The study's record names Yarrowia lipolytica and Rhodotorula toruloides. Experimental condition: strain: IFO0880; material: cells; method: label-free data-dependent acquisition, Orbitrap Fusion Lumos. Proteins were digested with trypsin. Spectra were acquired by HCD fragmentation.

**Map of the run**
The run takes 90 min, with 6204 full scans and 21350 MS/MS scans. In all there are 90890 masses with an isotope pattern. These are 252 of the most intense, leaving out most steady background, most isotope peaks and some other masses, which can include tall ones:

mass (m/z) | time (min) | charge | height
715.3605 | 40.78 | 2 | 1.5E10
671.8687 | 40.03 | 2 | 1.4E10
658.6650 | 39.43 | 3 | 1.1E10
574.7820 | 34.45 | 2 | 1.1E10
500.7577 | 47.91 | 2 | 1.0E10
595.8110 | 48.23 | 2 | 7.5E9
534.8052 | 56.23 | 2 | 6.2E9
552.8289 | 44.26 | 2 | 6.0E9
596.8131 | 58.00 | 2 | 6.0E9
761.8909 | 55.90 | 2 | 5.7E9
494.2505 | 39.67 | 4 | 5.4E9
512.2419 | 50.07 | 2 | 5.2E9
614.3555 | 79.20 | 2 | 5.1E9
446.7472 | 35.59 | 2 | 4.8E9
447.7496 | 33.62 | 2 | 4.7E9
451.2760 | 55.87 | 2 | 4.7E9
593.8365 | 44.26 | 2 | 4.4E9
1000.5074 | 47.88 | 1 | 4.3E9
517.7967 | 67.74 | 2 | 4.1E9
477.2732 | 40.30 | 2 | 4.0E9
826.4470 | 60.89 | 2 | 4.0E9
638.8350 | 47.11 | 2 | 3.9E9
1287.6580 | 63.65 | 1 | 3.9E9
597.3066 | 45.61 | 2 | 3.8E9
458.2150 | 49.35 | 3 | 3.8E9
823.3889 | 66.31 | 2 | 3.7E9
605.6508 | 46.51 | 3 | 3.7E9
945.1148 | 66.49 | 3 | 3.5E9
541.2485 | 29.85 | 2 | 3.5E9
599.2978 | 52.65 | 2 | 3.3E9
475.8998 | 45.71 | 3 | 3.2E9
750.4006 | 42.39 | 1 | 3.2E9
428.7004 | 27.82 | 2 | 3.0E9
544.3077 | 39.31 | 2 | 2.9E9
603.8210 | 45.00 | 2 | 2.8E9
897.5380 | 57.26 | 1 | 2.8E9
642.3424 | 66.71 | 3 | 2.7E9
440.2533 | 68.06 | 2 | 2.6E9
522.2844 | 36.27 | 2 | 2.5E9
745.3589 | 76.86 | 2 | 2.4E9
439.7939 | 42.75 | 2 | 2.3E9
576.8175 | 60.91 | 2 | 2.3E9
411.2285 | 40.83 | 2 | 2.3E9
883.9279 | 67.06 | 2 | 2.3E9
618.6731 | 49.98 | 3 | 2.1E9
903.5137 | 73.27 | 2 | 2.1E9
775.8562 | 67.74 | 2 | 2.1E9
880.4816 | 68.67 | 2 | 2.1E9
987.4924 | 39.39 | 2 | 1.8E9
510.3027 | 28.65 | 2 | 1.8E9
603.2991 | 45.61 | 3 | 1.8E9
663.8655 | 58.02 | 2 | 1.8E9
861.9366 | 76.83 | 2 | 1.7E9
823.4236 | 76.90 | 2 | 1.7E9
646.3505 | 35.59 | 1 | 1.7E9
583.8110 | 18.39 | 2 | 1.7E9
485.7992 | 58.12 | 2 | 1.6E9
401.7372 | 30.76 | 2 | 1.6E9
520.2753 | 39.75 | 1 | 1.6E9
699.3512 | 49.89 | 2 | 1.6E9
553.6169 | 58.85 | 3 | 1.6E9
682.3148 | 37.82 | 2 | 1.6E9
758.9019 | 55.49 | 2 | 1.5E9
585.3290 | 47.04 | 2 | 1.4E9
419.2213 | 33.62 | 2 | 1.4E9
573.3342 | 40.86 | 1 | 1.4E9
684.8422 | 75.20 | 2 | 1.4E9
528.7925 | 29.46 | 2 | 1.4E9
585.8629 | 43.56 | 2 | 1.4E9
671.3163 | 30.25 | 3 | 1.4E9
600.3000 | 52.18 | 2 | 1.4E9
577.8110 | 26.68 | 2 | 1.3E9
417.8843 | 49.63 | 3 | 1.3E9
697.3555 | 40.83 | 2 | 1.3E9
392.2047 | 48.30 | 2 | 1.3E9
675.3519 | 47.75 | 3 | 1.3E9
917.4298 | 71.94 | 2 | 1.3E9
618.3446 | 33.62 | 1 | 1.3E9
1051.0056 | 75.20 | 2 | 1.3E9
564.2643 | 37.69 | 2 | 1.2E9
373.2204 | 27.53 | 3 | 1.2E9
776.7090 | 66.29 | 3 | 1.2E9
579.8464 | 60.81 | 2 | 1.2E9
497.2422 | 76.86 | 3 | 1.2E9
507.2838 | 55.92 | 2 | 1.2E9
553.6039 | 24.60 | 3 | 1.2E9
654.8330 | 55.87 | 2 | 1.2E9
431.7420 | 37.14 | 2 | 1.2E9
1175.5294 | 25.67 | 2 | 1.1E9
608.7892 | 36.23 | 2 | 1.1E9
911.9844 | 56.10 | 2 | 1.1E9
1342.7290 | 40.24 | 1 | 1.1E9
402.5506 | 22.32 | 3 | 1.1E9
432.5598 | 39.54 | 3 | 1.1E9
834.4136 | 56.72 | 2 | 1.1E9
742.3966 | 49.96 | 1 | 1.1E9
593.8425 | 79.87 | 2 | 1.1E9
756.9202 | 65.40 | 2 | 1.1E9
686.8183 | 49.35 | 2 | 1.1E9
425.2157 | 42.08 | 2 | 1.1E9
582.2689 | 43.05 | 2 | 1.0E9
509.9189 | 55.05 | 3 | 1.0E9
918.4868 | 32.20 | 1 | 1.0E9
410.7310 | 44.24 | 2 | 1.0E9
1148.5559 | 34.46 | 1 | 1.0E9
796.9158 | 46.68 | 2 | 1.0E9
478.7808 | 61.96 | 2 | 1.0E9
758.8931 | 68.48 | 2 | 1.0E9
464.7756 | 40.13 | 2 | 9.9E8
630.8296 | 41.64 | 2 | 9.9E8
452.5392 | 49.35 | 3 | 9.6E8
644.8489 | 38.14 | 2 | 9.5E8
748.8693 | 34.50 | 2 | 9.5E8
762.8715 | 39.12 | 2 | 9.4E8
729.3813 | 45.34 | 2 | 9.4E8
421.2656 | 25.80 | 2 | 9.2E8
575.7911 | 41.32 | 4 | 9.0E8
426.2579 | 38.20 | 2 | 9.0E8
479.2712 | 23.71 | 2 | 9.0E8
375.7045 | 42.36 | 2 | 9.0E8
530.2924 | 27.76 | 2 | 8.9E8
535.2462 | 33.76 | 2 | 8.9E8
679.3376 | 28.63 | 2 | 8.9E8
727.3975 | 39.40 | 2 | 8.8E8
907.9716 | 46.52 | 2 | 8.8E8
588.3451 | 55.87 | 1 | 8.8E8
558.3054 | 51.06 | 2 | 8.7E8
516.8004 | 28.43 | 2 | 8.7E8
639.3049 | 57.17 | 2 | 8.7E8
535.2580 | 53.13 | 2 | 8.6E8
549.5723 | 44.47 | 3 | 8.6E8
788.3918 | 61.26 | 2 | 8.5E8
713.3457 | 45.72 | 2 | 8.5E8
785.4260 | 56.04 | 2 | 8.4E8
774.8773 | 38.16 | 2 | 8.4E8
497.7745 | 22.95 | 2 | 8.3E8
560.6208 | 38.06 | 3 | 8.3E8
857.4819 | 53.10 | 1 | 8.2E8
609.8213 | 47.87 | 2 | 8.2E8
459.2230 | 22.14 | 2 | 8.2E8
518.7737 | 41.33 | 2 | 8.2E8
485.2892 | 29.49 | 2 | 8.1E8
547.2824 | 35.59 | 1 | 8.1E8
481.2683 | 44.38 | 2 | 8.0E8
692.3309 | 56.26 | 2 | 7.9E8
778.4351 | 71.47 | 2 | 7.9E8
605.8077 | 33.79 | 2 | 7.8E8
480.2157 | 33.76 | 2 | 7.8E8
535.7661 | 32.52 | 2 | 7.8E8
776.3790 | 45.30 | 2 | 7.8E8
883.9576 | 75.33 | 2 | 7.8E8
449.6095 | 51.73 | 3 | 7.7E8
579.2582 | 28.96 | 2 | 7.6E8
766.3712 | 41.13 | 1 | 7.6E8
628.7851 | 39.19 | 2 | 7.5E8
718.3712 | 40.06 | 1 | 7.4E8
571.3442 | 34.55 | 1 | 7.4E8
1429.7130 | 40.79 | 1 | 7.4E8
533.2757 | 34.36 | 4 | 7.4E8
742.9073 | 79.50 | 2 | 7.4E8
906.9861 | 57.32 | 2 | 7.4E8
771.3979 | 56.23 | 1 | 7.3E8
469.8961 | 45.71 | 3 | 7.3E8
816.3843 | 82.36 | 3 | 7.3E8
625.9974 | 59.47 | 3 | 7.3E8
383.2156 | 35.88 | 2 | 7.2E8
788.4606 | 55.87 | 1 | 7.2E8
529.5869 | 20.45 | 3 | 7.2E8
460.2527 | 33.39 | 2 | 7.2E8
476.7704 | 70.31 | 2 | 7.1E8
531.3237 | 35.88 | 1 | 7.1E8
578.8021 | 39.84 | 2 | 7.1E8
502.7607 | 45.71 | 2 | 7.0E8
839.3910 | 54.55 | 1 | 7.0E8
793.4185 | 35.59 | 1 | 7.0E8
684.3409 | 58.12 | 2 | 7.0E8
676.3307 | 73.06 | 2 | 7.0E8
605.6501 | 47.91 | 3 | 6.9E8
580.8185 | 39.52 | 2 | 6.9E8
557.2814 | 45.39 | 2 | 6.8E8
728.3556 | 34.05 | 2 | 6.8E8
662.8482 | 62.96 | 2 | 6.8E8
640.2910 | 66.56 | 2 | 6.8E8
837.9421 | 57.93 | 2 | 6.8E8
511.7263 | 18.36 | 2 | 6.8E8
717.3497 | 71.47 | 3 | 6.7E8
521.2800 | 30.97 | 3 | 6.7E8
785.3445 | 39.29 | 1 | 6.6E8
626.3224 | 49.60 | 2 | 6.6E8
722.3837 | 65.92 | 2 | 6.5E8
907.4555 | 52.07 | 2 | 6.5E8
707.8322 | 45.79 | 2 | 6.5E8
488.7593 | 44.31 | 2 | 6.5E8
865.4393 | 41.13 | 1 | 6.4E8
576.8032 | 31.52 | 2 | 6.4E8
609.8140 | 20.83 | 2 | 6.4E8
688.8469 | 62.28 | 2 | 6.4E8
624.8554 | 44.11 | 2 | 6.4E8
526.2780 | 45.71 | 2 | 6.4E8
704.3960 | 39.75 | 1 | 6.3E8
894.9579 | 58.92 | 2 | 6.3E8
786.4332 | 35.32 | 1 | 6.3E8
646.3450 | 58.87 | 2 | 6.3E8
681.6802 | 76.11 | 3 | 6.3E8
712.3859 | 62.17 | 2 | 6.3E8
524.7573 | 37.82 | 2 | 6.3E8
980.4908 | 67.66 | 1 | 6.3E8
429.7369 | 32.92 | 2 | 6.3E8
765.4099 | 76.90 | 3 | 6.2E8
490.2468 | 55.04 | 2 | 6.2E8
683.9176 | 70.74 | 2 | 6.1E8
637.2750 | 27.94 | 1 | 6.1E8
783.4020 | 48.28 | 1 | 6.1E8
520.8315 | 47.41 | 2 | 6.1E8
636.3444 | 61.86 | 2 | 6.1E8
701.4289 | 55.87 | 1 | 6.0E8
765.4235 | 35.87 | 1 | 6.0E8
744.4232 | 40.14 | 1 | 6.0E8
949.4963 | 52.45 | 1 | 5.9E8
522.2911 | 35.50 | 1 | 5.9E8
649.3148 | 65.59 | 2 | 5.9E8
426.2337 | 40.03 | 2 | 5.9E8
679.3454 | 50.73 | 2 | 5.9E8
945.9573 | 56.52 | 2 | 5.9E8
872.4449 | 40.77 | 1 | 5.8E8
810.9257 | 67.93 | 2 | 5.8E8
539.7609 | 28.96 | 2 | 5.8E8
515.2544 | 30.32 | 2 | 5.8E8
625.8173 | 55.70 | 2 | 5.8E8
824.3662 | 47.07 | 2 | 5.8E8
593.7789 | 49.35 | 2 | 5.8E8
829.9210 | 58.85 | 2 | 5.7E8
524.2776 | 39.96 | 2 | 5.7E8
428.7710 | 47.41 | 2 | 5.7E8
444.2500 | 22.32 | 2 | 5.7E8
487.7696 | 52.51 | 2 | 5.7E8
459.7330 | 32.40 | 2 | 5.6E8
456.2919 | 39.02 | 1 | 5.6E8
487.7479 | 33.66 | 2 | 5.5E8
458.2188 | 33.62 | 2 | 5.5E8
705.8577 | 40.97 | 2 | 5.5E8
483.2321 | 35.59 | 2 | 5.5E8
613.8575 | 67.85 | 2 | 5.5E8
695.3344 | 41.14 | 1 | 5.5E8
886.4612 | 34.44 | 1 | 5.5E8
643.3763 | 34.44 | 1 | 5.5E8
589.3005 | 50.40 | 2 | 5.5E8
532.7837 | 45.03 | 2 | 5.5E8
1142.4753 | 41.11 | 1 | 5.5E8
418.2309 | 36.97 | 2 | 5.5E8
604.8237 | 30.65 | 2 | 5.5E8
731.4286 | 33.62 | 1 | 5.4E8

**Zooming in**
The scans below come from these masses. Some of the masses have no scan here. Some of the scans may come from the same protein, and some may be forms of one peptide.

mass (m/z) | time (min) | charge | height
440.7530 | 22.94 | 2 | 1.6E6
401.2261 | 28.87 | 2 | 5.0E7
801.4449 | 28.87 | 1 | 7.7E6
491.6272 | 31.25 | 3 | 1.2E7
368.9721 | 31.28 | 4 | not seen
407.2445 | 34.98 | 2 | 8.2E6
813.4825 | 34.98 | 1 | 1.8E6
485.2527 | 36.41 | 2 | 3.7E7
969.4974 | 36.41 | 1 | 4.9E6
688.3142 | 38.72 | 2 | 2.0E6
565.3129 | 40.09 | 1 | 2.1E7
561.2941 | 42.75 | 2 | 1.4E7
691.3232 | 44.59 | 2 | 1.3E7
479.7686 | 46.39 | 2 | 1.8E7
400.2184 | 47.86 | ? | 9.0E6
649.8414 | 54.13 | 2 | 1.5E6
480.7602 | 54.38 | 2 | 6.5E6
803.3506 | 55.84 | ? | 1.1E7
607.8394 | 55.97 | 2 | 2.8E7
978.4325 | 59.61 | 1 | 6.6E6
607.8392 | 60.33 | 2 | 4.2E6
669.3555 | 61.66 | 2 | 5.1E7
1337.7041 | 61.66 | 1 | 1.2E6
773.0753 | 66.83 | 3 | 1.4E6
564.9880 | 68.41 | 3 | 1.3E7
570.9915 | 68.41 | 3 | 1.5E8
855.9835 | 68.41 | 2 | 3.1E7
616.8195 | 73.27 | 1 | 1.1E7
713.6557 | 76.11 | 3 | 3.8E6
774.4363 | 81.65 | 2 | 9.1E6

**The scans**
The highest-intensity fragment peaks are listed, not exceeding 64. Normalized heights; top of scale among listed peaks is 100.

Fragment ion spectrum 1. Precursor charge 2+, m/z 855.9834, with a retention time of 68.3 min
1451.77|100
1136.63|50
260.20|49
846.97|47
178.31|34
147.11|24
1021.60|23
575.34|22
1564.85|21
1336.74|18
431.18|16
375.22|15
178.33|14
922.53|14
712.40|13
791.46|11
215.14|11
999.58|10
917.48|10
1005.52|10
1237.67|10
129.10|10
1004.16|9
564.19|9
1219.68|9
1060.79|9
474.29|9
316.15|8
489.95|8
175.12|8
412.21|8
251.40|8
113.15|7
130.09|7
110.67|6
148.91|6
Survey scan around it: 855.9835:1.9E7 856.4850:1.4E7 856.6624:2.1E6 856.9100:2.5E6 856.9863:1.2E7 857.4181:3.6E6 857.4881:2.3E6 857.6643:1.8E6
Top candidate: EIALREPLVDTVDLK, confident
Explained peaks:
1451.77|100 b13
1136.63|50 b10
260.20|49 y2
846.97|47 parent-H2O^2
178.31|34 ?
147.11|24 y1
1021.60|23 b9
575.34|22 y5
1564.85|21 b14
1336.74|18 b12
431.18|16 internal DTVD
375.22|15 y3
178.33|14 ?
922.53|14 b8
712.40|13 b6
791.46|11 y14^2
215.14|11 a2
999.58|10 y9
917.48|10 ?
1005.52|10 ?
1237.67|10 b11
129.10|10 y1-H2O
1004.16|9 ?
564.19|9 ?
1219.68|9 b11-H2O
1060.79|9 ?
474.29|9 y4
316.15|8 internal VDT
489.95|8 ?
175.12|8 ?
412.21|8 ?
251.40|8 ?
113.15|7 ?
130.09|7 y1-NH3
110.67|6 ?
148.91|6 ?

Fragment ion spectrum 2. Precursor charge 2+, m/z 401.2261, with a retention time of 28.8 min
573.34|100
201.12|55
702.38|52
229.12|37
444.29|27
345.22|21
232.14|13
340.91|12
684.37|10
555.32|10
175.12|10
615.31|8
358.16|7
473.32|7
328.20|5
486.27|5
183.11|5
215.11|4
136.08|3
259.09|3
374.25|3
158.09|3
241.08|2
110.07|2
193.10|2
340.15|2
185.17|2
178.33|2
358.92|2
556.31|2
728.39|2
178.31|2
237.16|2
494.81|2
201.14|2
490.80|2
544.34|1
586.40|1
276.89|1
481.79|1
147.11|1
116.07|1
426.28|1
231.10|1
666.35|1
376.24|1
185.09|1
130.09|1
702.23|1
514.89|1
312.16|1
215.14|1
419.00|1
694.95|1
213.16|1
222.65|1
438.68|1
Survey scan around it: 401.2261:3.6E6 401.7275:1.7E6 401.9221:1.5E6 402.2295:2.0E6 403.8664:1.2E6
Top candidate: VEEVLGR, probable
Explained peaks:
573.34|100 y5
201.12|55 a2
702.38|52 y6
229.12|37 b2
444.29|27 y4
345.22|21 y3
232.14|13 y2
340.91|12 ?
684.37|10 y6-H2O
555.32|10 y5-H2O
175.12|10 y1
615.31|8 ?
358.16|7 b3
473.32|7 ?
328.20|5 y3-NH3
486.27|5 ?
183.11|5 ?
215.11|4 y2-NH3
136.08|3 ?
259.09|3 internal EE
374.25|3 ?
158.09|3 y1-NH3
241.08|2 internal EE-H2O
110.07|2 ?
193.10|2 ?
340.15|2 b3-H2O
185.17|2 internal VL-CO
178.33|2 ?
358.92|2 ?
556.31|2 y5-NH3
728.39|2 ?
178.31|2 ?
237.16|2 ?
494.81|2 ?
201.14|2 ?
490.80|2 ?
544.34|1 ?
586.40|1 ?
276.89|1 ?
481.79|1 ?
147.11|1 ?
116.07|1 ?
426.28|1 ?
231.10|1 internal EE-CO
666.35|1 ?
376.24|1 ?
185.09|1 ?
130.09|1 ?
702.23|1 ?
514.89|1 ?
312.16|1 ?
215.14|1 ?
419.00|1 ?
694.95|1 ?
213.16|1 internal VL
222.65|1 y4^2
438.68|1 ?
Looks chimeric with: RTIDEIVARK (3+, m/z 400.91): 147.11 y1, 374.25 y3, 473.32 y4, 486.27 b4, 586.40 y5, 615.31 b5, 728.39 b6

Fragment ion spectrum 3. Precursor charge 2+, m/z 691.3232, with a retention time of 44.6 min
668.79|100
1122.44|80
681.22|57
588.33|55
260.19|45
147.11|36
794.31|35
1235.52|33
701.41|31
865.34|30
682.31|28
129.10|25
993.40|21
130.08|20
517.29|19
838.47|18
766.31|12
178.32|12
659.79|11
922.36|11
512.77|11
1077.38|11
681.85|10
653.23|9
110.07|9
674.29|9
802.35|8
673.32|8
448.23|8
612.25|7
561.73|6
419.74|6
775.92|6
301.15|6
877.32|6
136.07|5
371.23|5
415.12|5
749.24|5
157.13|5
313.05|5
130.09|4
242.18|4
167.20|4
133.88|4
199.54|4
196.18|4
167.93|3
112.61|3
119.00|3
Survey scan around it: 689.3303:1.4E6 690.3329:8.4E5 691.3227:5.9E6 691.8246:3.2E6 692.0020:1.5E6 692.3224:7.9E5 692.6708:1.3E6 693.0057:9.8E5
Top candidate: C(+125.05)EGEHIAGAELK, confident
Explained peaks:
668.79|100 ?
1122.44|80 b10
681.22|57 b5
588.33|55 y6
260.19|45 y2
147.11|36 y1
794.31|35 b6
1235.52|33 b11
701.41|31 y7
865.34|30 b7
682.31|28 parent-H2O^2
129.10|25 y1-H2O
993.40|21 b9
130.08|20 y1-NH3
517.29|19 y5
838.47|18 y8
766.31|12 a6
178.32|12 ?
659.79|11 ?
922.36|11 b8
512.77|11 y10^2
1077.38|11 ?
681.85|10 ?
653.23|9 a5
110.07|9 imm. H
674.29|9 ?
802.35|8 ?
673.32|8 ?
448.23|8 ?
612.25|7 ?
561.73|6 ?
419.74|6 y8^2
775.92|6 ?
301.15|6 ?
877.32|6 ?
136.07|5 ?
371.23|5 y3-H2O
415.12|5 b3
749.24|5 ?
157.13|5 ?
313.05|5 ?
130.09|4 ?
242.18|4 y2-H2O
167.20|4 ?
133.88|4 ?
199.54|4 ?
196.18|4 ?
167.93|3 ?
112.61|3 ?
119.00|3 ?

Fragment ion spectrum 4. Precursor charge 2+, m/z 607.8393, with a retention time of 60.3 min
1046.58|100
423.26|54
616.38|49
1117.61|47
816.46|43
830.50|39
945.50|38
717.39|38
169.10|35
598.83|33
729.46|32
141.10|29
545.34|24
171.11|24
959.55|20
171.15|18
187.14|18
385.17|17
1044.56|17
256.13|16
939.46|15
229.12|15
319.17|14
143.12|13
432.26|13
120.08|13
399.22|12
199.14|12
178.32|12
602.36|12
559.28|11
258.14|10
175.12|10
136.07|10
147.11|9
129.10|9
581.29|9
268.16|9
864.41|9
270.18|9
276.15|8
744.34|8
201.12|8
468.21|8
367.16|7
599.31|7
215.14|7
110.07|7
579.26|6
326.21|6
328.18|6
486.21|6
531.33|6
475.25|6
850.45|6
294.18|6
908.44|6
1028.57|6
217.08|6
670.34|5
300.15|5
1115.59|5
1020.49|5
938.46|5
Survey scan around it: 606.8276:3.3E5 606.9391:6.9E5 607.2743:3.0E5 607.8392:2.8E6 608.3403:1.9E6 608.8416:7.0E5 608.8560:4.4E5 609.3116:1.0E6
Top candidate: VAVEVDASGLVR, confident
Explained peaks:
1046.58|100 ?
423.26|54 ?
616.38|49 ?
1117.61|47 ?
816.46|43 y8
830.50|39 ?
945.50|38 y9
717.39|38 y7
169.10|35 ?
598.83|33 parent-H2O^2
729.46|32 ?
141.10|29 ?
545.34|24 ?
171.11|24 b2
959.55|20 ?
171.15|18 ?
187.14|18 ?
385.17|17 ?
1044.56|17 y10
256.13|16 ?
939.46|15 ?
229.12|15 ?
319.17|14 ?
143.12|13 a2
432.26|13 ?
120.08|13 ?
399.22|12 b4
199.14|12 ?
178.32|12 ?
602.36|12 y6
559.28|11 ?
258.14|10 internal SGL
175.12|10 y1
136.07|10 ?
147.11|9 ?
129.10|9 ?
581.29|9 ?
268.16|9 ?
864.41|9 ?
270.18|9 b3
276.15|8 ?
744.34|8 ?
201.12|8 ?
468.21|8 ?
367.16|7 ?
599.31|7 ?
215.14|7 ?
110.07|7 ?
579.26|6 ?
326.21|6 ?
328.18|6 internal VEV
486.21|6 ?
531.33|6 y5
475.25|6 ?
850.45|6 ?
294.18|6 ?
908.44|6 ?
1028.57|6 ?
217.08|6 ?
670.34|5 ?
300.15|5 internal AVE
1115.59|5 y11
1020.49|5 ?
938.46|5 ?
Looks chimeric with: PASETLALLSGR (2+, m/z 607.84): 169.10 b2, 256.13 b3, 319.17 y3, 385.17 b4, 432.26 y4, 545.34 y5, 616.38 y6, 670.34 b7, 729.46 y7, 830.50 y8, 959.55 y9, 1046.58 y10

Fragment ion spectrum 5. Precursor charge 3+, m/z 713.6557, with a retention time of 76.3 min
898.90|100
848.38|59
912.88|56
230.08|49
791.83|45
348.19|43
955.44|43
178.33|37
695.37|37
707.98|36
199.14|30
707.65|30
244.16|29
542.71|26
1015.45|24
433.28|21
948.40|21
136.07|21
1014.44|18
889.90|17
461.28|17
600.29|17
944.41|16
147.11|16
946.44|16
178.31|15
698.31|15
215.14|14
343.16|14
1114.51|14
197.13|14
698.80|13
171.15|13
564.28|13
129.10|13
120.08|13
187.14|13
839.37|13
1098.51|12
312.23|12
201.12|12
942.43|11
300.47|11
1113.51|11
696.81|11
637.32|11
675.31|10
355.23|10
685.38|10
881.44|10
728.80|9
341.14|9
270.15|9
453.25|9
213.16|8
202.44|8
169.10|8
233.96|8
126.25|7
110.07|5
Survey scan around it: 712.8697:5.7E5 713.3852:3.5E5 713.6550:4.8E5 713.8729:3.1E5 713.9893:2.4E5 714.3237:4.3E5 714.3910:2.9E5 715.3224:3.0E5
Top candidate: not identified

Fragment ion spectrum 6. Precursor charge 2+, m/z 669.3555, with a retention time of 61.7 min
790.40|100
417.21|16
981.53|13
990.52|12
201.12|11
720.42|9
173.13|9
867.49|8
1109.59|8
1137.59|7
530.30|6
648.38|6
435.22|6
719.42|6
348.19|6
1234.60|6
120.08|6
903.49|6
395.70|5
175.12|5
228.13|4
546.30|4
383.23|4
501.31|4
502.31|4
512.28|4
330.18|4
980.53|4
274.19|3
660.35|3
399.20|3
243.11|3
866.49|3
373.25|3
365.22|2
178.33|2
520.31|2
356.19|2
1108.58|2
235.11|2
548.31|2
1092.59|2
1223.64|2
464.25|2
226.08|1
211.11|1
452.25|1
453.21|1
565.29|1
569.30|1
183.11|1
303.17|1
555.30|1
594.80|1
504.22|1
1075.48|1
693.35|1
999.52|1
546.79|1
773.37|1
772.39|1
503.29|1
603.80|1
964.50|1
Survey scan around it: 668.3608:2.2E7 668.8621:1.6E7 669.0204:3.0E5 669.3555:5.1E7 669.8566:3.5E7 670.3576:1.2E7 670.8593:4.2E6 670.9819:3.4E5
Top candidate: SLFSIPQTTTSR, confident
Explained peaks:
790.40|100 y7
417.21|16 b4-H2O
981.53|13 ?
990.52|12 y9
201.12|11 b2
720.42|9 ?
173.13|9 a2
867.49|8 ?
1109.59|8 ?
1137.59|7 y10
530.30|6 b5-H2O
648.38|6 ?
435.22|6 b4
719.42|6 ?
348.19|6 b3
1234.60|6 ?
120.08|6 imm. F
903.49|6 y8
395.70|5 y7^2
175.12|5 y1
228.13|4 ?
546.30|4 ?
383.23|4 ?
501.31|4 ?
502.31|4 ?
512.28|4 ?
330.18|4 b3-H2O
980.53|4 ?
274.19|3 ?
660.35|3 parent-H2O^2
399.20|3 ?
243.11|3 ?
866.49|3 ?
373.25|3 ?
365.22|2 ?
178.33|2 ?
520.31|2 a5
356.19|2 ?
1108.58|2 ?
235.11|2 internal FS
548.31|2 b5
1092.59|2 ?
1223.64|2 ?
464.25|2 y4
226.08|1 ?
211.11|1 ?
452.25|1 y8^2
453.21|1 ?
565.29|1 y5
569.30|1 y10^2
183.11|1 b2-H2O
303.17|1 ?
555.30|1 ?
594.80|1 ?
504.22|1 ?
1075.48|1 ?
693.35|1 y6
999.52|1 ?
546.79|1 ?
773.37|1 ?
772.39|1 y7-H2O
503.29|1 ?
603.80|1 ?
964.50|1 ?

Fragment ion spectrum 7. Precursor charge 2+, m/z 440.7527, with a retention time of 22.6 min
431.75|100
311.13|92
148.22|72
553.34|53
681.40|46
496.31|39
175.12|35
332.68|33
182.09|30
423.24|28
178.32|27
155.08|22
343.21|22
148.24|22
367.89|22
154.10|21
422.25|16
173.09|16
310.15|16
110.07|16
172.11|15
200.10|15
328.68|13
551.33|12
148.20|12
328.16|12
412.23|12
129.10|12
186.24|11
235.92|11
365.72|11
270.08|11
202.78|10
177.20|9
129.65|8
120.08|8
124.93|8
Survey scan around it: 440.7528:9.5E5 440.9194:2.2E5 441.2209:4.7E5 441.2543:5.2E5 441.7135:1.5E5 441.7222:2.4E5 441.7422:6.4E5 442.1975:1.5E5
Top candidate: QAQLPPAR, possible
Explained peaks:
431.75|100 parent-H2O^2
311.13|92 b3-NH3
148.22|72 ?
553.34|53 y5
681.40|46 y6
496.31|39 ?
175.12|35 y1
332.68|33 ?
182.09|30 b2-H2O
423.24|28 b4-H2O
178.32|27 ?
155.08|22 ?
343.21|22 y3
148.24|22 ?
367.89|22 ?
154.10|21 ?
422.25|16 ?
173.09|16 ?
310.15|16 b3-H2O
110.07|16 ?
172.11|15 a2
200.10|15 b2
328.68|13 ?
551.33|12 ?
148.20|12 ?
328.16|12 b3
412.23|12 ?
129.10|12 ?
186.24|11 ?
235.92|11 ?
365.72|11 ?
270.08|11 ?
202.78|10 ?
177.20|9 ?
129.65|8 ?
120.08|8 ?
124.93|8 ?

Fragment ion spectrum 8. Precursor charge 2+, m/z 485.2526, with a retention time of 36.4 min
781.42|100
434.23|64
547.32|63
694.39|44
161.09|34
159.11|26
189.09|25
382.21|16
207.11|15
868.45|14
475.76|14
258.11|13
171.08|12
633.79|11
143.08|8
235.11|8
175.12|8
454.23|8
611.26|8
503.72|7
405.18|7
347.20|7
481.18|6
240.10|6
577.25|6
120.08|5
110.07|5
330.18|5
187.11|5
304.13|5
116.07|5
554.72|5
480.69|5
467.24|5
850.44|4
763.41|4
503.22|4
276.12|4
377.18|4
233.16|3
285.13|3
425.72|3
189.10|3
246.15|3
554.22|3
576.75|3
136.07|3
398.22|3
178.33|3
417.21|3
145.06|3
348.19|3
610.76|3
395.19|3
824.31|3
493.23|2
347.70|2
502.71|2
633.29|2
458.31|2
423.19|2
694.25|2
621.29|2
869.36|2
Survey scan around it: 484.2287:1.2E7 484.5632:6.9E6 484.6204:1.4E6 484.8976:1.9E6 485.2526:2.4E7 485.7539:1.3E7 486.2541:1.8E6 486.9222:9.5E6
Top candidate: TSSFLSTAR, confident
Explained peaks:
781.42|100 y7
434.23|64 y4
547.32|63 y5
694.39|44 y6
161.09|34 a2
159.11|26 ?
189.09|25 b2
382.21|16 y7-H2O^2
207.11|15 internal SF-CO
868.45|14 y8
475.76|14 ?
258.11|13 b3-H2O
171.08|12 b2-H2O
633.79|11 ?
143.08|8 ?
235.11|8 internal SF
175.12|8 y1
454.23|8 ?
611.26|8 ?
503.72|7 ?
405.18|7 b4-H2O
347.20|7 y3
481.18|6 ?
240.10|6 ?
577.25|6 ?
120.08|5 imm. F
110.07|5 ?
330.18|5 y3-NH3
187.11|5 ?
304.13|5 ?
116.07|5 ?
554.72|5 ?
480.69|5 ?
467.24|5 ?
850.44|4 y8-H2O
763.41|4 y7-H2O
503.22|4 ?
276.12|4 b3
377.18|4 ?
233.16|3 ?
285.13|3 ?
425.72|3 y8-H2O^2
189.10|3 ?
246.15|3 y2
554.22|3 ?
576.75|3 ?
136.07|3 ?
398.22|3 ?
178.33|3 ?
417.21|3 y4-NH3
145.06|3 ?
348.19|3 internal SFL
610.76|3 ?
395.19|3 a4
824.31|3 ?
493.23|2 ?
347.70|2 y6^2
502.71|2 ?
633.29|2 ?
458.31|2 ?
423.19|2 b4
694.25|2 ?
621.29|2 ?
869.36|2 ?

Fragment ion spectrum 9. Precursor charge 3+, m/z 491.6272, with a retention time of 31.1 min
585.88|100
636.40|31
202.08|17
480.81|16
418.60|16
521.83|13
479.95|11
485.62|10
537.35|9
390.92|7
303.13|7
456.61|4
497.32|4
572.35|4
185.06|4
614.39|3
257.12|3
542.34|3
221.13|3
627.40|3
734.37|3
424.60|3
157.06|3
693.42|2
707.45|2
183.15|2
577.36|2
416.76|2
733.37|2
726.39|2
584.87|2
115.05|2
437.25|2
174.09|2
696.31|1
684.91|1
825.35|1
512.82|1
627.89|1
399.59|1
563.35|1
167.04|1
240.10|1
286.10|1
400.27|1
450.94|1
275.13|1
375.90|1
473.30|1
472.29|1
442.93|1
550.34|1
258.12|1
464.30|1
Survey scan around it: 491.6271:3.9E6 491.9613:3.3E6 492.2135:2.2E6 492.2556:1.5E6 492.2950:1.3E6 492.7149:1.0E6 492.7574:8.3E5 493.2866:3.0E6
Top candidate: SNTPLPRPIPPRK, confident
Explained peaks:
585.88|100 y10^2
636.40|31 y11^2
202.08|17 b2
480.81|16 y8^2
418.60|16 ?
521.83|13 ?
479.95|11 ?
485.62|10 parent-H2O^3
537.35|9 y9^2
390.92|7 y10^3
303.13|7 b3
456.61|4 ?
497.32|4 y4
572.35|4 ?
185.06|4 b2-NH3
614.39|3 ?
257.12|3 ?
542.34|3 ?
221.13|3 ?
627.40|3 y11-H2O^2
734.37|3 ?
424.60|3 y11^3
157.06|3 ?
693.42|2 y12^2
707.45|2 y6
183.15|2 ?
577.36|2 y10-NH3^2
416.76|2 ?
733.37|2 ?
726.39|2 ?
584.87|2 ?
115.05|2 ?
437.25|2 ?
174.09|2 a2
696.31|1 ?
684.91|1 y12-NH3^2
825.35|1 ?
512.82|1 ?
627.89|1 y11-NH3^2
399.59|1 ?
563.35|1 ?
167.04|1 ?
240.10|1 ?
286.10|1 b3-NH3
400.27|1 y3
450.94|1 ?
275.13|1 a3
375.90|1 ?
473.30|1 ?
472.29|1 y8-NH3^2
442.93|1 ?
550.34|1 ?
258.12|1 ?
464.30|1 internal PLPR

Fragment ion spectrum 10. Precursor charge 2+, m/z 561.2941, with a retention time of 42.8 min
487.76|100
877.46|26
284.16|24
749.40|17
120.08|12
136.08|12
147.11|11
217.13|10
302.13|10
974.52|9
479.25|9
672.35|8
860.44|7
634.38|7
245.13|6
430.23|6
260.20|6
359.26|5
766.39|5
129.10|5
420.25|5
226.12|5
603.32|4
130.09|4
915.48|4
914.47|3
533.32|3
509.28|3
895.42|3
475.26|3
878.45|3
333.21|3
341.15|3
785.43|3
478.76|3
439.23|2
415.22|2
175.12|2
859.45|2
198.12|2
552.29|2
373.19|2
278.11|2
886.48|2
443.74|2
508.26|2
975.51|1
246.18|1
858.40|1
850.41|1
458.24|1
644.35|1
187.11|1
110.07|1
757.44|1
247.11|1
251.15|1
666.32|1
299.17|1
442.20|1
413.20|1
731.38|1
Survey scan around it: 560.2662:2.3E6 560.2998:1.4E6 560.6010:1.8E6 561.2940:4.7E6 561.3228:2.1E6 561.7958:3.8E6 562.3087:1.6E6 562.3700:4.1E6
Top candidate: FPQDTLSSVK, confident
Explained peaks:
487.76|100 y9^2
877.46|26 y8
284.16|24 ?
749.40|17 y7
120.08|12 imm. F
136.08|12 ?
147.11|11 y1
217.13|10 a2
302.13|10 ?
974.52|9 y9
479.25|9 y9-NH3^2
672.35|8 ?
860.44|7 y8-NH3
634.38|7 y6
245.13|6 b2
430.23|6 y8-H2O^2
260.20|6 ?
359.26|5 ?
766.39|5 ?
129.10|5 y1-H2O
420.25|5 y4
226.12|5 internal PQ
603.32|4 ?
130.09|4 y1-NH3
915.48|4 ?
914.47|3 ?
533.32|3 ?
509.28|3 ?
895.42|3 ?
475.26|3 ?
878.45|3 ?
333.21|3 y3
341.15|3 internal PQD
785.43|3 ?
478.76|3 y9-H2O^2
439.23|2 y8^2
415.22|2 ?
175.12|2 ?
859.45|2 y8-H2O
198.12|2 internal PQ-CO
552.29|2 parent-H2O^2
373.19|2 b3
278.11|2 ?
886.48|2 ?
443.74|2 ?
508.26|2 ?
975.51|1 ?
246.18|1 y2
858.40|1 b8-H2O
850.41|1 ?
458.24|1 ?
644.35|1 ?
187.11|1 internal SV
110.07|1 ?
757.44|1 ?
247.11|1 ?
251.15|1 ?
666.32|1 ?
299.17|1 ?
442.20|1 internal PQDT
413.20|1 ?
731.38|1 ?

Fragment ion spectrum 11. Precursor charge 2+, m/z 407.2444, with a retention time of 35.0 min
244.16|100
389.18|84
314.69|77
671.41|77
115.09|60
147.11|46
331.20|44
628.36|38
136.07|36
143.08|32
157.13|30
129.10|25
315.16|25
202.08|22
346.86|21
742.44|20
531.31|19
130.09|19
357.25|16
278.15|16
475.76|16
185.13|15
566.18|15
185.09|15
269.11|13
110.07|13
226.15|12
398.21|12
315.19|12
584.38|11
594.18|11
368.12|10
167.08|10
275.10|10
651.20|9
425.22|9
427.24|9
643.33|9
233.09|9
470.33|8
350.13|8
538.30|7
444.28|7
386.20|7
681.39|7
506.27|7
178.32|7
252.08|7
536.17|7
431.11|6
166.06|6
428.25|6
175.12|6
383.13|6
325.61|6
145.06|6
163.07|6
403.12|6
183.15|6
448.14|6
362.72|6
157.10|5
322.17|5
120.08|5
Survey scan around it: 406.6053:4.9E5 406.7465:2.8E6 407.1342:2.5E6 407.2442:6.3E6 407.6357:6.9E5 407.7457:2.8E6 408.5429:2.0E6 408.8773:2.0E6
Top candidate: AASNLLPK, confident
Explained peaks:
244.16|100 y2
389.18|84 ?
314.69|77 ?
671.41|77 y6
115.09|60 a2
147.11|46 y1
331.20|44 ?
628.36|38 ?
136.07|36 ?
143.08|32 b2
157.13|30 ?
129.10|25 y1-H2O
315.16|25 internal SNL
202.08|22 ?
346.86|21 ?
742.44|20 y7
531.31|19 ?
130.09|19 y1-NH3
357.25|16 y3
278.15|16 ?
475.76|16 ?
185.13|15 ?
566.18|15 ?
185.09|15 ?
269.11|13 ?
110.07|13 ?
226.15|12 y2-H2O
398.21|12 ?
315.19|12 ?
584.38|11 y5
594.18|11 ?
368.12|10 ?
167.08|10 ?
275.10|10 ?
651.20|9 ?
425.22|9 ?
427.24|9 ?
643.33|9 ?
233.09|9 ?
470.33|8 y4
350.13|8 ?
538.30|7 ?
444.28|7 ?
386.20|7 internal ASNL
681.39|7 ?
506.27|7 ?
178.32|7 ?
252.08|7 ?
536.17|7 ?
431.11|6 ?
166.06|6 ?
428.25|6 internal SNLL
175.12|6 ?
383.13|6 ?
325.61|6 ?
145.06|6 ?
163.07|6 ?
403.12|6 ?
183.15|6 ?
448.14|6 ?
362.72|6 y7-H2O^2
157.10|5 ?
322.17|5 ?
120.08|5 ?

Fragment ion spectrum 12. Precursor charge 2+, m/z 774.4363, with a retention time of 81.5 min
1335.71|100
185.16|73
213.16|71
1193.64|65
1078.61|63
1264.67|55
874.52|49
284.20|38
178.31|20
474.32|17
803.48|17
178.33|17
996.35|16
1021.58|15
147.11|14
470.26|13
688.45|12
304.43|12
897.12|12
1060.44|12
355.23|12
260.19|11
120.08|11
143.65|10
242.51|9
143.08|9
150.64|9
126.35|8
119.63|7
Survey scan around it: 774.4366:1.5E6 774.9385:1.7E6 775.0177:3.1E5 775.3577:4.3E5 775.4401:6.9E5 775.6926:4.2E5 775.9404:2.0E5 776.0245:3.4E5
Top candidate: IVAAN(+0.98)GFADTITLIK, confident
Explained peaks:
1335.71|100 y13
185.16|73 a2
213.16|71 b2
1193.64|65 y11
1078.61|63 y10
1264.67|55 y12
874.52|49 y8
284.20|38 b3
178.31|20 ?
474.32|17 y4
803.48|17 y7
178.33|17 ?
996.35|16 ?
1021.58|15 y9
147.11|14 y1
470.26|13 b5
688.45|12 y6
304.43|12 ?
897.12|12 ?
1060.44|12 ?
355.23|12 b4
260.19|11 y2
120.08|11 imm. F
143.65|10 ?
242.51|9 ?
143.08|9 internal AA
150.64|9 ?
126.35|8 ?
119.63|7 ?

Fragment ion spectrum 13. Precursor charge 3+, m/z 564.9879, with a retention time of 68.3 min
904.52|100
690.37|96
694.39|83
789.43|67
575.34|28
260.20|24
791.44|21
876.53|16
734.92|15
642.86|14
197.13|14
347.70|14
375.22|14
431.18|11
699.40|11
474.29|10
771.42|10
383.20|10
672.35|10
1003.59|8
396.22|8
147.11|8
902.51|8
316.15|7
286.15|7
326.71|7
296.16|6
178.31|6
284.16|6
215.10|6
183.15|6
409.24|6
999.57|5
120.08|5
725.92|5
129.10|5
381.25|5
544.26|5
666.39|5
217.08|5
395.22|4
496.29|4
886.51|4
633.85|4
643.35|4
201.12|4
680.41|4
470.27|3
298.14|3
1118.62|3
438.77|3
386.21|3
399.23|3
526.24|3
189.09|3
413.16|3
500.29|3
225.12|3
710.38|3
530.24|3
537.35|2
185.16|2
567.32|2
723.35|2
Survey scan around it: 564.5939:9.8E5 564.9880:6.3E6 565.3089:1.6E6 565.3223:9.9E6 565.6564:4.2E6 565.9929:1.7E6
Relative to scan 1, the neutral mass is about 18.01 Da lighter. Recurring here: that scan's y1, y2, y3, y4, y5 and y9. Shifted by that mass: scan 1's b6 to 694.39, b8 to 904.52, b9 to 1003.59, b10 to 1118.62.
Top candidate: (-18.01)-EIALREPLVDTVDLK, likely
Explained peaks:
904.52|100 b8
690.37|96 y6
694.39|83 b6
789.43|67 y7
575.34|28 y5
260.20|24 y2
791.44|21 b7
876.53|16 a8
734.92|15 y13^2
642.86|14 y11^2
197.13|14 a2
347.70|14 b6^2
375.22|14 y3
431.18|11 internal DTVD
699.40|11 y12^2
474.29|10 y4
771.42|10 y7-H2O
383.20|10 internal REP
672.35|10 y6-H2O
1003.59|8 b9
396.22|8 b7^2
147.11|8 y1
902.51|8 y8
316.15|7 internal VDT
286.15|7 internal RE
326.71|7 ?
296.16|6 b3
178.31|6 ?
284.16|6 ?
215.10|6 internal VD
183.15|6 ?
409.24|6 b4
999.57|5 y9
120.08|5 ?
725.92|5 y13-H2O^2
129.10|5 y1-H2O
381.25|5 a4
544.26|5 ?
666.39|5 a6
217.08|5 internal DT
395.22|4 y7^2
496.29|4 internal LREP
886.51|4 b8-H2O
633.85|4 y11-H2O^2
643.35|4 ?
201.12|4 internal TV
680.41|4 ?
470.27|3 internal ALRE
298.14|3 internal VDT-H2O
1118.62|3 b10
438.77|3 ?
386.21|3 y7-H2O^2
399.23|3 internal LRE
526.24|3 ?
189.09|3 internal DT-CO
413.16|3 ?
500.29|3 y9^2
225.12|3 b2
710.38|3 ?
530.24|3 ?
537.35|2 ?
185.16|2 ?
567.32|2 ?
723.35|2 ?

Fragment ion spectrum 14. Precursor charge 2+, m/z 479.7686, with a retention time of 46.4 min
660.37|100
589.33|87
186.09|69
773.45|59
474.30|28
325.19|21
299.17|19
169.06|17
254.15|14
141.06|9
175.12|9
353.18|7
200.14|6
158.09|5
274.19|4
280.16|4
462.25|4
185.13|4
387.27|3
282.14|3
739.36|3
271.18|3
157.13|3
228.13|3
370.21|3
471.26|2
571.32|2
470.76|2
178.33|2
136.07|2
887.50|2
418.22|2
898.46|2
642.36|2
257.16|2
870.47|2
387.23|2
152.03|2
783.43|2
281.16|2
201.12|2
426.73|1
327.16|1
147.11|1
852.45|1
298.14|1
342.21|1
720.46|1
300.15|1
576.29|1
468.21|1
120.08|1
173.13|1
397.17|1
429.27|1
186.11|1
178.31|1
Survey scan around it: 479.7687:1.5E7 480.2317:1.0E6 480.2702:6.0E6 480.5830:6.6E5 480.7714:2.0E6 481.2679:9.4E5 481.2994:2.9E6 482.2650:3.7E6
Top candidate: ANLADSLVR, confident
Explained peaks:
660.37|100 y6
589.33|87 y5
186.09|69 b2
773.45|59 y7
474.30|28 y4
325.19|21 ?
299.17|19 b3
169.06|17 b2-NH3
254.15|14 ?
141.06|9 ?
175.12|9 y1
353.18|7 b4-NH3
200.14|6 internal NL-CO
158.09|5 a2
274.19|4 y2
280.16|4 ?
462.25|4 ?
185.13|4 internal LA
387.27|3 y3
282.14|3 b3-NH3
739.36|3 ?
271.18|3 a3
157.13|3 internal LA-CO
228.13|3 internal NL
370.21|3 b4
471.26|2 parent-NH3^2
571.32|2 y5-H2O
470.76|2 parent-H2O^2
178.33|2 ?
136.07|2 ?
887.50|2 y8
418.22|2 ?
898.46|2 ?
642.36|2 y6-H2O
257.16|2 y2-NH3
870.47|2 y8-NH3
387.23|2 y7^2
152.03|2 ?
783.43|2 ?
281.16|2 b3-H2O
201.12|2 internal SL
426.73|1 ?
327.16|1 ?
147.11|1 ?
852.45|1 ?
298.14|1 ?
342.21|1 a4
720.46|1 ?
300.15|1 internal LAD
576.29|1 ?
468.21|1 b5-NH3
120.08|1 ?
173.13|1 internal SL-CO
397.17|1 ?
429.27|1 ?
186.11|1 ?
178.31|1 ?

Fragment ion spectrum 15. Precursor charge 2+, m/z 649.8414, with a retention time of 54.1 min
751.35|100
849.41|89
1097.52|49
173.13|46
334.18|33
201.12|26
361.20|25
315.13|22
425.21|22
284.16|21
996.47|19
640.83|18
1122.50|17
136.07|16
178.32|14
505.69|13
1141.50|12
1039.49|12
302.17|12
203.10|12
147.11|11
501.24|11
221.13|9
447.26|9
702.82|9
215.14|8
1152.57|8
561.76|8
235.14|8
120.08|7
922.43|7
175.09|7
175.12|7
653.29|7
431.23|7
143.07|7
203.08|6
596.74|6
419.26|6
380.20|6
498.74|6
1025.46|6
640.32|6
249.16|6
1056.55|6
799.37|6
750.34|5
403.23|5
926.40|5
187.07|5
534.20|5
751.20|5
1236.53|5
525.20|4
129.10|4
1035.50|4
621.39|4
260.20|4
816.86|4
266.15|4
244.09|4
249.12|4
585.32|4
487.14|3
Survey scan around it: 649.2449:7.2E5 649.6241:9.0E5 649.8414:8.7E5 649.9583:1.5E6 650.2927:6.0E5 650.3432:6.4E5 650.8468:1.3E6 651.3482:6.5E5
Top candidate: no confident match

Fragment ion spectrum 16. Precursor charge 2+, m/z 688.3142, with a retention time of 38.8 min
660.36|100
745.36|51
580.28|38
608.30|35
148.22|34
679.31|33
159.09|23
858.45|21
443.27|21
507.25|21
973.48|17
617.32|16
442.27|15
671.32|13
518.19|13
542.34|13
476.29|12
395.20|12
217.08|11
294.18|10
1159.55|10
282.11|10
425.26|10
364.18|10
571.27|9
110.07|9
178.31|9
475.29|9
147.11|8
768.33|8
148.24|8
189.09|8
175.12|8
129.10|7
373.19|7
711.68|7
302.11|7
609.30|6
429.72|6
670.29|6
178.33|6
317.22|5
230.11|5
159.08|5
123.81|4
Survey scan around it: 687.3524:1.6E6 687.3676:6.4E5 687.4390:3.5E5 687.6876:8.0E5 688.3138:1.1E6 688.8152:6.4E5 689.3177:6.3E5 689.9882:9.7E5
Top candidate: SEWDLHTGSSTR, confident
Explained peaks:
660.36|100 ?
745.36|51 y7
580.28|38 y10^2
608.30|35 y6
148.22|34 ?
679.31|33 parent-H2O^2
159.09|23 imm. W
858.45|21 y8
443.27|21 ?
507.25|21 y5
973.48|17 y9
617.32|16 ?
442.27|15 ?
671.32|13 ?
518.19|13 b4
542.34|13 ?
476.29|12 ?
395.20|12 ?
217.08|11 b2
294.18|10 ?
1159.55|10 y10
282.11|10 ?
425.26|10 ?
364.18|10 y7-H2O^2
571.27|9 y10-H2O^2
110.07|9 imm. H
178.31|9 ?
475.29|9 ?
147.11|8 ?
768.33|8 b6
148.24|8 ?
189.09|8 a2
175.12|8 y1
129.10|7 ?
373.19|7 y7^2
711.68|7 ?
302.11|7 internal WD
609.30|6 ?
429.72|6 y8^2
670.29|6 ?
178.33|6 ?
317.22|5 ?
230.11|5 ?
159.08|5 internal TG
123.81|4 ?

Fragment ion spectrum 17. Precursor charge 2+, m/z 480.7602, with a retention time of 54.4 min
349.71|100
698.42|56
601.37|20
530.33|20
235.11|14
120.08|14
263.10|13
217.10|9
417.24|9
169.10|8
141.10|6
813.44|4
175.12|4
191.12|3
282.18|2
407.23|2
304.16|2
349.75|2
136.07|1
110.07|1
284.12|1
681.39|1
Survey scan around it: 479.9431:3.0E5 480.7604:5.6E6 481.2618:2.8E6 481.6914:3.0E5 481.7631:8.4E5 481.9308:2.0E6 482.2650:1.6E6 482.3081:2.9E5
Top candidate: FDPALLER, confident
Explained peaks:
349.71|100 y6^2
698.42|56 y6
601.37|20 y5
530.33|20 y4
235.11|14 a2
120.08|14 imm. F
263.10|13 b2
217.10|9 ?
417.24|9 y3
169.10|8 internal PA
141.10|6 internal PA-CO
813.44|4 y7
175.12|4 y1
191.12|3 ?
282.18|2 internal PAL
407.23|2 y7^2
304.16|2 y2
349.75|2 ?
136.07|1 ?
110.07|1 ?
284.12|1 internal DPA
681.39|1 y6-NH3

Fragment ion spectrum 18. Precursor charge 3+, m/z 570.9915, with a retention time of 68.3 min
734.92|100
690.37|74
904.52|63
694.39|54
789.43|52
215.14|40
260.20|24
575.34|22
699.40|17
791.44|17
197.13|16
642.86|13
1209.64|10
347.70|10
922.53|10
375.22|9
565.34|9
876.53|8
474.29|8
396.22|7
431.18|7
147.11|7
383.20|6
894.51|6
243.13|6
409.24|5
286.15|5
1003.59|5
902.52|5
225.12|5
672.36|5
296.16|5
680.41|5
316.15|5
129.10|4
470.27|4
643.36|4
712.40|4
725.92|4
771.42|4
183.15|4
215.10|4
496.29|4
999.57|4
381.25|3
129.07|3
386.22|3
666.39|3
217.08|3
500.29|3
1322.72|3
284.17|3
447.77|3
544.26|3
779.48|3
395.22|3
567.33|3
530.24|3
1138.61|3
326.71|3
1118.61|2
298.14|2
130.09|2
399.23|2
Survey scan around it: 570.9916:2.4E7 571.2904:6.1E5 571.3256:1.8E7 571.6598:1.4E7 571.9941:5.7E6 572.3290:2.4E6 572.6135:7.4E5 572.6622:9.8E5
Same neutral mass as scan 1, in a different charge state and at about the same time. The peaks in common include that scan's b6, b8, y1, y2, y3, y4, y5 and y9.
Top candidate: EIALREPLVDTVDLK, confident
Explained peaks:
734.92|100 y13^2
690.37|74 y6
904.52|63 b8-H2O
694.39|54 b6-H2O
789.43|52 y7
215.14|40 a2
260.20|24 y2
575.34|22 y5
699.40|17 y12^2
791.44|17 b7-H2O
197.13|16 ?
642.86|13 y11^2
1209.64|10 ?
347.70|10 b6-H2O^2
922.53|10 b8
375.22|9 y3
565.34|9 b5-H2O
876.53|8 ?
474.29|8 y4
396.22|7 b7-H2O^2
431.18|7 internal DTVD
147.11|7 y1
383.20|6 internal REP
894.51|6 ?
243.13|6 b2
409.24|5 b4-H2O
286.15|5 internal RE
1003.59|5 b9-H2O
902.52|5 y8
225.12|5 b2-H2O
672.36|5 y6-H2O
296.16|5 b3-H2O
680.41|5 ?
316.15|5 internal VDT
129.10|4 y1-H2O
470.27|4 internal ALRE
643.36|4 ?
712.40|4 b6
725.92|4 y13-H2O^2
771.42|4 y7-H2O
183.15|4 ?
215.10|4 internal VD
496.29|4 internal LREP
999.57|4 y9
381.25|3 ?
129.07|3 ?
386.22|3 y7-H2O^2
666.39|3 ?
217.08|3 internal DT
500.29|3 y9^2
1322.72|3 ?
284.17|3 ?
447.77|3 ?
544.26|3 ?
779.48|3 ?
395.22|3 y7^2
567.33|3 ?
530.24|3 ?
1138.61|3 ?
326.71|3 ?
1118.61|2 b10-H2O
298.14|2 internal VDT-H2O
130.09|2 y1-NH3
399.23|2 internal LRE

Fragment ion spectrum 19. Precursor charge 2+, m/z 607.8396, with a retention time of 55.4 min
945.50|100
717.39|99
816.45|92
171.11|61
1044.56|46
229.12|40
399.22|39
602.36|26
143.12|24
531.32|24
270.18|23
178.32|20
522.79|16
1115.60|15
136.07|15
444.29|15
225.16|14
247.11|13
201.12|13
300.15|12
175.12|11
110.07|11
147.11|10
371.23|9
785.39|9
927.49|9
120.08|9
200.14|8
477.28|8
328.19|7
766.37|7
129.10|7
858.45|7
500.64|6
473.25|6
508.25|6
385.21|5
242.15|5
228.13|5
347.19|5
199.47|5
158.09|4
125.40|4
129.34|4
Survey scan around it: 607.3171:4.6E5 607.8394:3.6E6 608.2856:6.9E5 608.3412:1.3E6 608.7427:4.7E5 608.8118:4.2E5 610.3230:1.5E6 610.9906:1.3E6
The same precursor as scan 4, but 5 min earlier. Shared peaks include that scan's y1, y5, y6, y7, y8, y9, y10 and y11.
Top candidate: VAVEVDASGLVR, confident
Explained peaks:
945.50|100 y9
717.39|99 y7
816.45|92 y8
171.11|61 b2
1044.56|46 y10
229.12|40 internal VE
399.22|39 b4
602.36|26 y6
143.12|24 a2
531.32|24 y5
270.18|23 b3
178.32|20 ?
522.79|16 y10^2
1115.60|15 y11
136.07|15 ?
444.29|15 y4
225.16|14 ?
247.11|13 ?
201.12|13 internal VE-CO
300.15|12 internal AVE
175.12|11 y1
110.07|11 ?
147.11|10 ?
371.23|9 a4
785.39|9 ?
927.49|9 y9-H2O
120.08|9 ?
200.14|8 ?
477.28|8 ?
328.19|7 internal VEV
766.37|7 ?
129.10|7 ?
858.45|7 ?
500.64|6 ?
473.25|6 y9^2
508.25|6 ?
385.21|5 ?
242.15|5 ?
228.13|5 ?
347.19|5 ?
199.47|5 ?
158.09|4 y1-NH3
125.40|4 ?
129.34|4 ?

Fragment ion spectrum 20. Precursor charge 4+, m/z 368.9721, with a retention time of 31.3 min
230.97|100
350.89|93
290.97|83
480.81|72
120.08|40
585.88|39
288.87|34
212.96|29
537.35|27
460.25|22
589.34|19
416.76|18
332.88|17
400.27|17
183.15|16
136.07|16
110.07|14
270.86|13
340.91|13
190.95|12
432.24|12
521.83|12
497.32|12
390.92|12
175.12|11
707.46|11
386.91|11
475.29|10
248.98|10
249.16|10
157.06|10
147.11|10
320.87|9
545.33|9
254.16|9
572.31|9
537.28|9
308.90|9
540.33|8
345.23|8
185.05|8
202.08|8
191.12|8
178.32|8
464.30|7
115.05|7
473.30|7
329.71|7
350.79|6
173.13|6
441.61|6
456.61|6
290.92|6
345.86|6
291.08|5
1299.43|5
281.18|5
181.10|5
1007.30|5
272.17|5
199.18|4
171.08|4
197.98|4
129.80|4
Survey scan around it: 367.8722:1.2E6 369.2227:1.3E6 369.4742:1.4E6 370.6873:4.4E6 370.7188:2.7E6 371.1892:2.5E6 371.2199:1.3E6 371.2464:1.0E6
The same neutral mass as scan 9, in a different charge state and at about the same time. Recurring here: that scan's b2, y3, y4, y6, y8^2, y9^2, y10^2 and y10^3.
Top candidate: SNTPLPRPIPPRK, confident
Explained peaks:
230.97|100 ?
350.89|93 ?
290.97|83 ?
480.81|72 y8^2
120.08|40 ?
585.88|39 y10^2
288.87|34 ?
212.96|29 ?
537.35|27 y9^2
460.25|22 ?
589.34|19 ?
416.76|18 ?
332.88|17 ?
400.27|17 y3
183.15|16 ?
136.07|16 ?
110.07|14 ?
270.86|13 ?
340.91|13 ?
190.95|12 ?
432.24|12 b8^2
521.83|12 ?
497.32|12 y4
390.92|12 y10^3
175.12|11 ?
707.46|11 y6
386.91|11 ?
475.29|10 ?
248.98|10 ?
249.16|10 y4^2
157.06|10 ?
147.11|10 y1
320.87|9 y8^3
545.33|9 ?
254.16|9 ?
572.31|9 ?
537.28|9 ?
308.90|9 ?
540.33|8 ?
345.23|8 ?
185.05|8 b2-NH3
202.08|8 b2
191.12|8 ?
178.32|8 ?
464.30|7 internal PLPR
115.05|7 ?
473.30|7 ?
329.71|7 ?
350.79|6 ?
173.13|6 ?
441.61|6 ?
456.61|6 ?
290.92|6 ?
345.86|6 ?
291.08|5 ?
1299.43|5 ?
281.18|5 ?
181.10|5 ?
1007.30|5 ?
272.17|5 ?
199.18|4 ?
171.08|4 ?
197.98|4 ?
129.80|4 ?

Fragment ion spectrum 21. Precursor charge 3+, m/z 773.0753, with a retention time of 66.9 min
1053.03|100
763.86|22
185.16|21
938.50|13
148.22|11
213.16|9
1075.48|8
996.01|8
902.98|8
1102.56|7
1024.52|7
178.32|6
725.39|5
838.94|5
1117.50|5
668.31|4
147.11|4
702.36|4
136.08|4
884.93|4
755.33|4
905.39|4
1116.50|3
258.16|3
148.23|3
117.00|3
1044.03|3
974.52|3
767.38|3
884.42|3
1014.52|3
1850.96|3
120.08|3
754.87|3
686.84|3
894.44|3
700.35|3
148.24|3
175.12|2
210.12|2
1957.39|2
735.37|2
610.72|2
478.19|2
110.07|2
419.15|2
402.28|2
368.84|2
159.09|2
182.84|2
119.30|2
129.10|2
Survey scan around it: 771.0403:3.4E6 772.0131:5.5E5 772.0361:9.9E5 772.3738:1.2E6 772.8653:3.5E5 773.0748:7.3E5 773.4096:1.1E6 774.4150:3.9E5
Top candidate: LVGGDAQNLATRFPQDTLSSVK, probable
Explained peaks:
1053.03|100 y20^2
763.86|22 ?
185.16|21 a2
938.50|13 y17^2
148.22|11 ?
213.16|9 b2
1075.48|8 ?
996.01|8 y18^2
902.98|8 y16^2
1102.56|7 y21^2
1024.52|7 y19^2
178.32|6 ?
725.39|5 y13^2
838.94|5 y15^2
1117.50|5 ?
668.31|4 ?
147.11|4 y1
702.36|4 y20^3
136.08|4 ?
884.93|4 b17-NH3^2 M+1
755.33|4 ?
905.39|4 ?
1116.50|3 ?
258.16|3 y5-H2O^2
148.23|3 ?
117.00|3 ?
1044.03|3 y20-H2O^2
974.52|3 y9
767.38|3 ?
884.42|3 b17-NH3^2
1014.52|3 ?
1850.96|3 ?
120.08|3 imm. F
754.87|3 ?
686.84|3 ?
894.44|3 ?
700.35|3 ?
148.24|3 ?
175.12|2 ?
210.12|2 ?
1957.39|2 ?
735.37|2 y21^3
610.72|2 ?
478.19|2 ?
110.07|2 ?
419.15|2 ?
402.28|2 ?
368.84|2 ?
159.09|2 ?
182.84|2 ?
119.30|2 ?
129.10|2 y1-H2O

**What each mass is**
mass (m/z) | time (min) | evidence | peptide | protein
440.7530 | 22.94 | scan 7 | QAQLPPAR (only a guess) | BY PROTMAP: gi|472582732|gb|EMS20403.1| protein of heat shock protein Hsp70 family [Rhodosporidium toruloides NP11] gi|647401986|emb|CDR48293.1| RHTO0S17e00562g1_1 [Rhodosporidium toruloides] (A0A0K3CT81), if the peptide is right
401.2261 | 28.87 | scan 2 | VEEVLGR | tRNA pseudouridine(55) synthase (A0A061APH0)
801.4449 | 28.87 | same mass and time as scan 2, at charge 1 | VEEVLGR | tRNA pseudouridine(55) synthase (A0A061APH0)
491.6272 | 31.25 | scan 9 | SNTPLPRPIPPRK | tRNA pseudouridine(55) synthase (A0A061APH0)
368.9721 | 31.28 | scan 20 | SNTPLPRPIPPRK | tRNA pseudouridine(55) synthase (A0A061APH0)
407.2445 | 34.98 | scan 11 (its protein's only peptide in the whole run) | AASNLLPK | Snf7-domain containing protein (A0A2T0A7N5) (rests on one peptide)
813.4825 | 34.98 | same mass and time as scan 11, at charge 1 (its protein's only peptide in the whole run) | AASNLLPK | Snf7-domain containing protein (A0A2T0A7N5) (rests on one peptide)
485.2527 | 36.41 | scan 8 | TSSFLSTAR | BY PROTMAP: gi|472582732|gb|EMS20403.1| protein of heat shock protein Hsp70 family [Rhodosporidium toruloides NP11] gi|647401986|emb|CDR48293.1| RHTO0S17e00562g1_1 [Rhodosporidium toruloides] (A0A0K3CT81)
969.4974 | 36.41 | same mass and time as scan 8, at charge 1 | TSSFLSTAR | BY PROTMAP: gi|472582732|gb|EMS20403.1| protein of heat shock protein Hsp70 family [Rhodosporidium toruloides NP11] gi|647401986|emb|CDR48293.1| RHTO0S17e00562g1_1 [Rhodosporidium toruloides] (A0A0K3CT81)
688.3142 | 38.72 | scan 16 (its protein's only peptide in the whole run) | SEWDLHTGSSTR | WD40-repeat-containing domain protein (A0A2T0A943) (rests on one peptide)
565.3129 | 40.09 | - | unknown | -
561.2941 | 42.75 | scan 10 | FPQDTLSSVK | BY PROTMAP: gi|472582732|gb|EMS20403.1| protein of heat shock protein Hsp70 family [Rhodosporidium toruloides NP11] gi|647401986|emb|CDR48293.1| RHTO0S17e00562g1_1 [Rhodosporidium toruloides] (A0A0K3CT81)
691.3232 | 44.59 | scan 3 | C(+125.05)EGEHIAGAELK | Cytochrome P450 (A0A2T0A516)
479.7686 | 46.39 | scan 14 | ANLADSLVR | Cytochrome P450 (A0A2T0A516)
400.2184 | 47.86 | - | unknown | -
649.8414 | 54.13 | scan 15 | unknown | -
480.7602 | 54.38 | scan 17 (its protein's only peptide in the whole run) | FDPALLER | PX domain-containing protein (A0A2T0AF50) (rests on one peptide)
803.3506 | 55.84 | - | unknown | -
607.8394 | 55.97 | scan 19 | VAVEVDASGLVR | BY PROTMAP: gi|472582732|gb|EMS20403.1| protein of heat shock protein Hsp70 family [Rhodosporidium toruloides NP11] gi|647401986|emb|CDR48293.1| RHTO0S17e00562g1_1 [Rhodosporidium toruloides] (A0A0K3CT81)
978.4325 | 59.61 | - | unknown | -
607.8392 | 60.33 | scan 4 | VAVEVDASGLVR | BY PROTMAP: gi|472582732|gb|EMS20403.1| protein of heat shock protein Hsp70 family [Rhodosporidium toruloides NP11] gi|647401986|emb|CDR48293.1| RHTO0S17e00562g1_1 [Rhodosporidium toruloides] (A0A0K3CT81)
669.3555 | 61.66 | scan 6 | SLFSIPQTTTSR | BY PROTMAP: gi|472582732|gb|EMS20403.1| protein of heat shock protein Hsp70 family [Rhodosporidium toruloides NP11] gi|647401986|emb|CDR48293.1| RHTO0S17e00562g1_1 [Rhodosporidium toruloides] (A0A0K3CT81)
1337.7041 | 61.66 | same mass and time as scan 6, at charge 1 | SLFSIPQTTTSR | BY PROTMAP: gi|472582732|gb|EMS20403.1| protein of heat shock protein Hsp70 family [Rhodosporidium toruloides NP11] gi|647401986|emb|CDR48293.1| RHTO0S17e00562g1_1 [Rhodosporidium toruloides] (A0A0K3CT81)
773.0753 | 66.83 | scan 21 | LVGGDAQNLATRFPQDTLSSVK | BY PROTMAP: gi|472582732|gb|EMS20403.1| protein of heat shock protein Hsp70 family [Rhodosporidium toruloides NP11] gi|647401986|emb|CDR48293.1| RHTO0S17e00562g1_1 [Rhodosporidium toruloides] (A0A0K3CT81)
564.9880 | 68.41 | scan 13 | (-18.01)-EIALREPLVDTVDLK (uncertain) | type I protein arginine methyltransferase (A0A511KBF0), if the peptide is right
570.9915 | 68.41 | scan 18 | EIALREPLVDTVDLK | type I protein arginine methyltransferase (A0A511KBF0)
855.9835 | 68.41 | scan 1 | EIALREPLVDTVDLK | type I protein arginine methyltransferase (A0A511KBF0)
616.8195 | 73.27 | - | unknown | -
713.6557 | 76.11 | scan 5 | unknown | -
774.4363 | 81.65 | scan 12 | IVAAN(+0.98)GFADTITLIK | type I protein arginine methyltransferase (A0A511KBF0)

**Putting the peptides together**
- Scans 1, 12 and 18: 2 peptides of type I protein arginine methyltransferase (Rt10032_c03g1724, A0A511KBF0). These scans cover residues 103-117 and 203-217 of its 344 residues. Scan 13 may belong here too.
- Scans 2, 9 and 20: 2 peptides of tRNA pseudouridine(55) synthase (RHTO0S_02e04676g, A0A061APH0). These scans cover residues 140-146 and 174-186 of its 403 residues.
- Scans 3 and 14: 2 peptides of Cytochrome P450 (AAT19DRAFT_15861, A0A2T0A516). These scans cover residues 143-151 and 443-454 of its 525 residues.
- Scans 4, 6, 8, 10, 19 and 21: 5 peptides of BY PROTMAP: gi|472582732|gb|EMS20403.1| protein of heat shock protein Hsp70 family [Rhodosporidium toruloides NP11] gi|647401986|emb|CDR48293.1| RHTO0S17e00562g1_1 [Rhodosporidium toruloides] (FGENESH: predicted gene_13.127, A0A0K3CT81). These scans cover residues 82-103, 120-131, 541-552 and 775-783 of its 891 residues. Scan 7 may belong here too.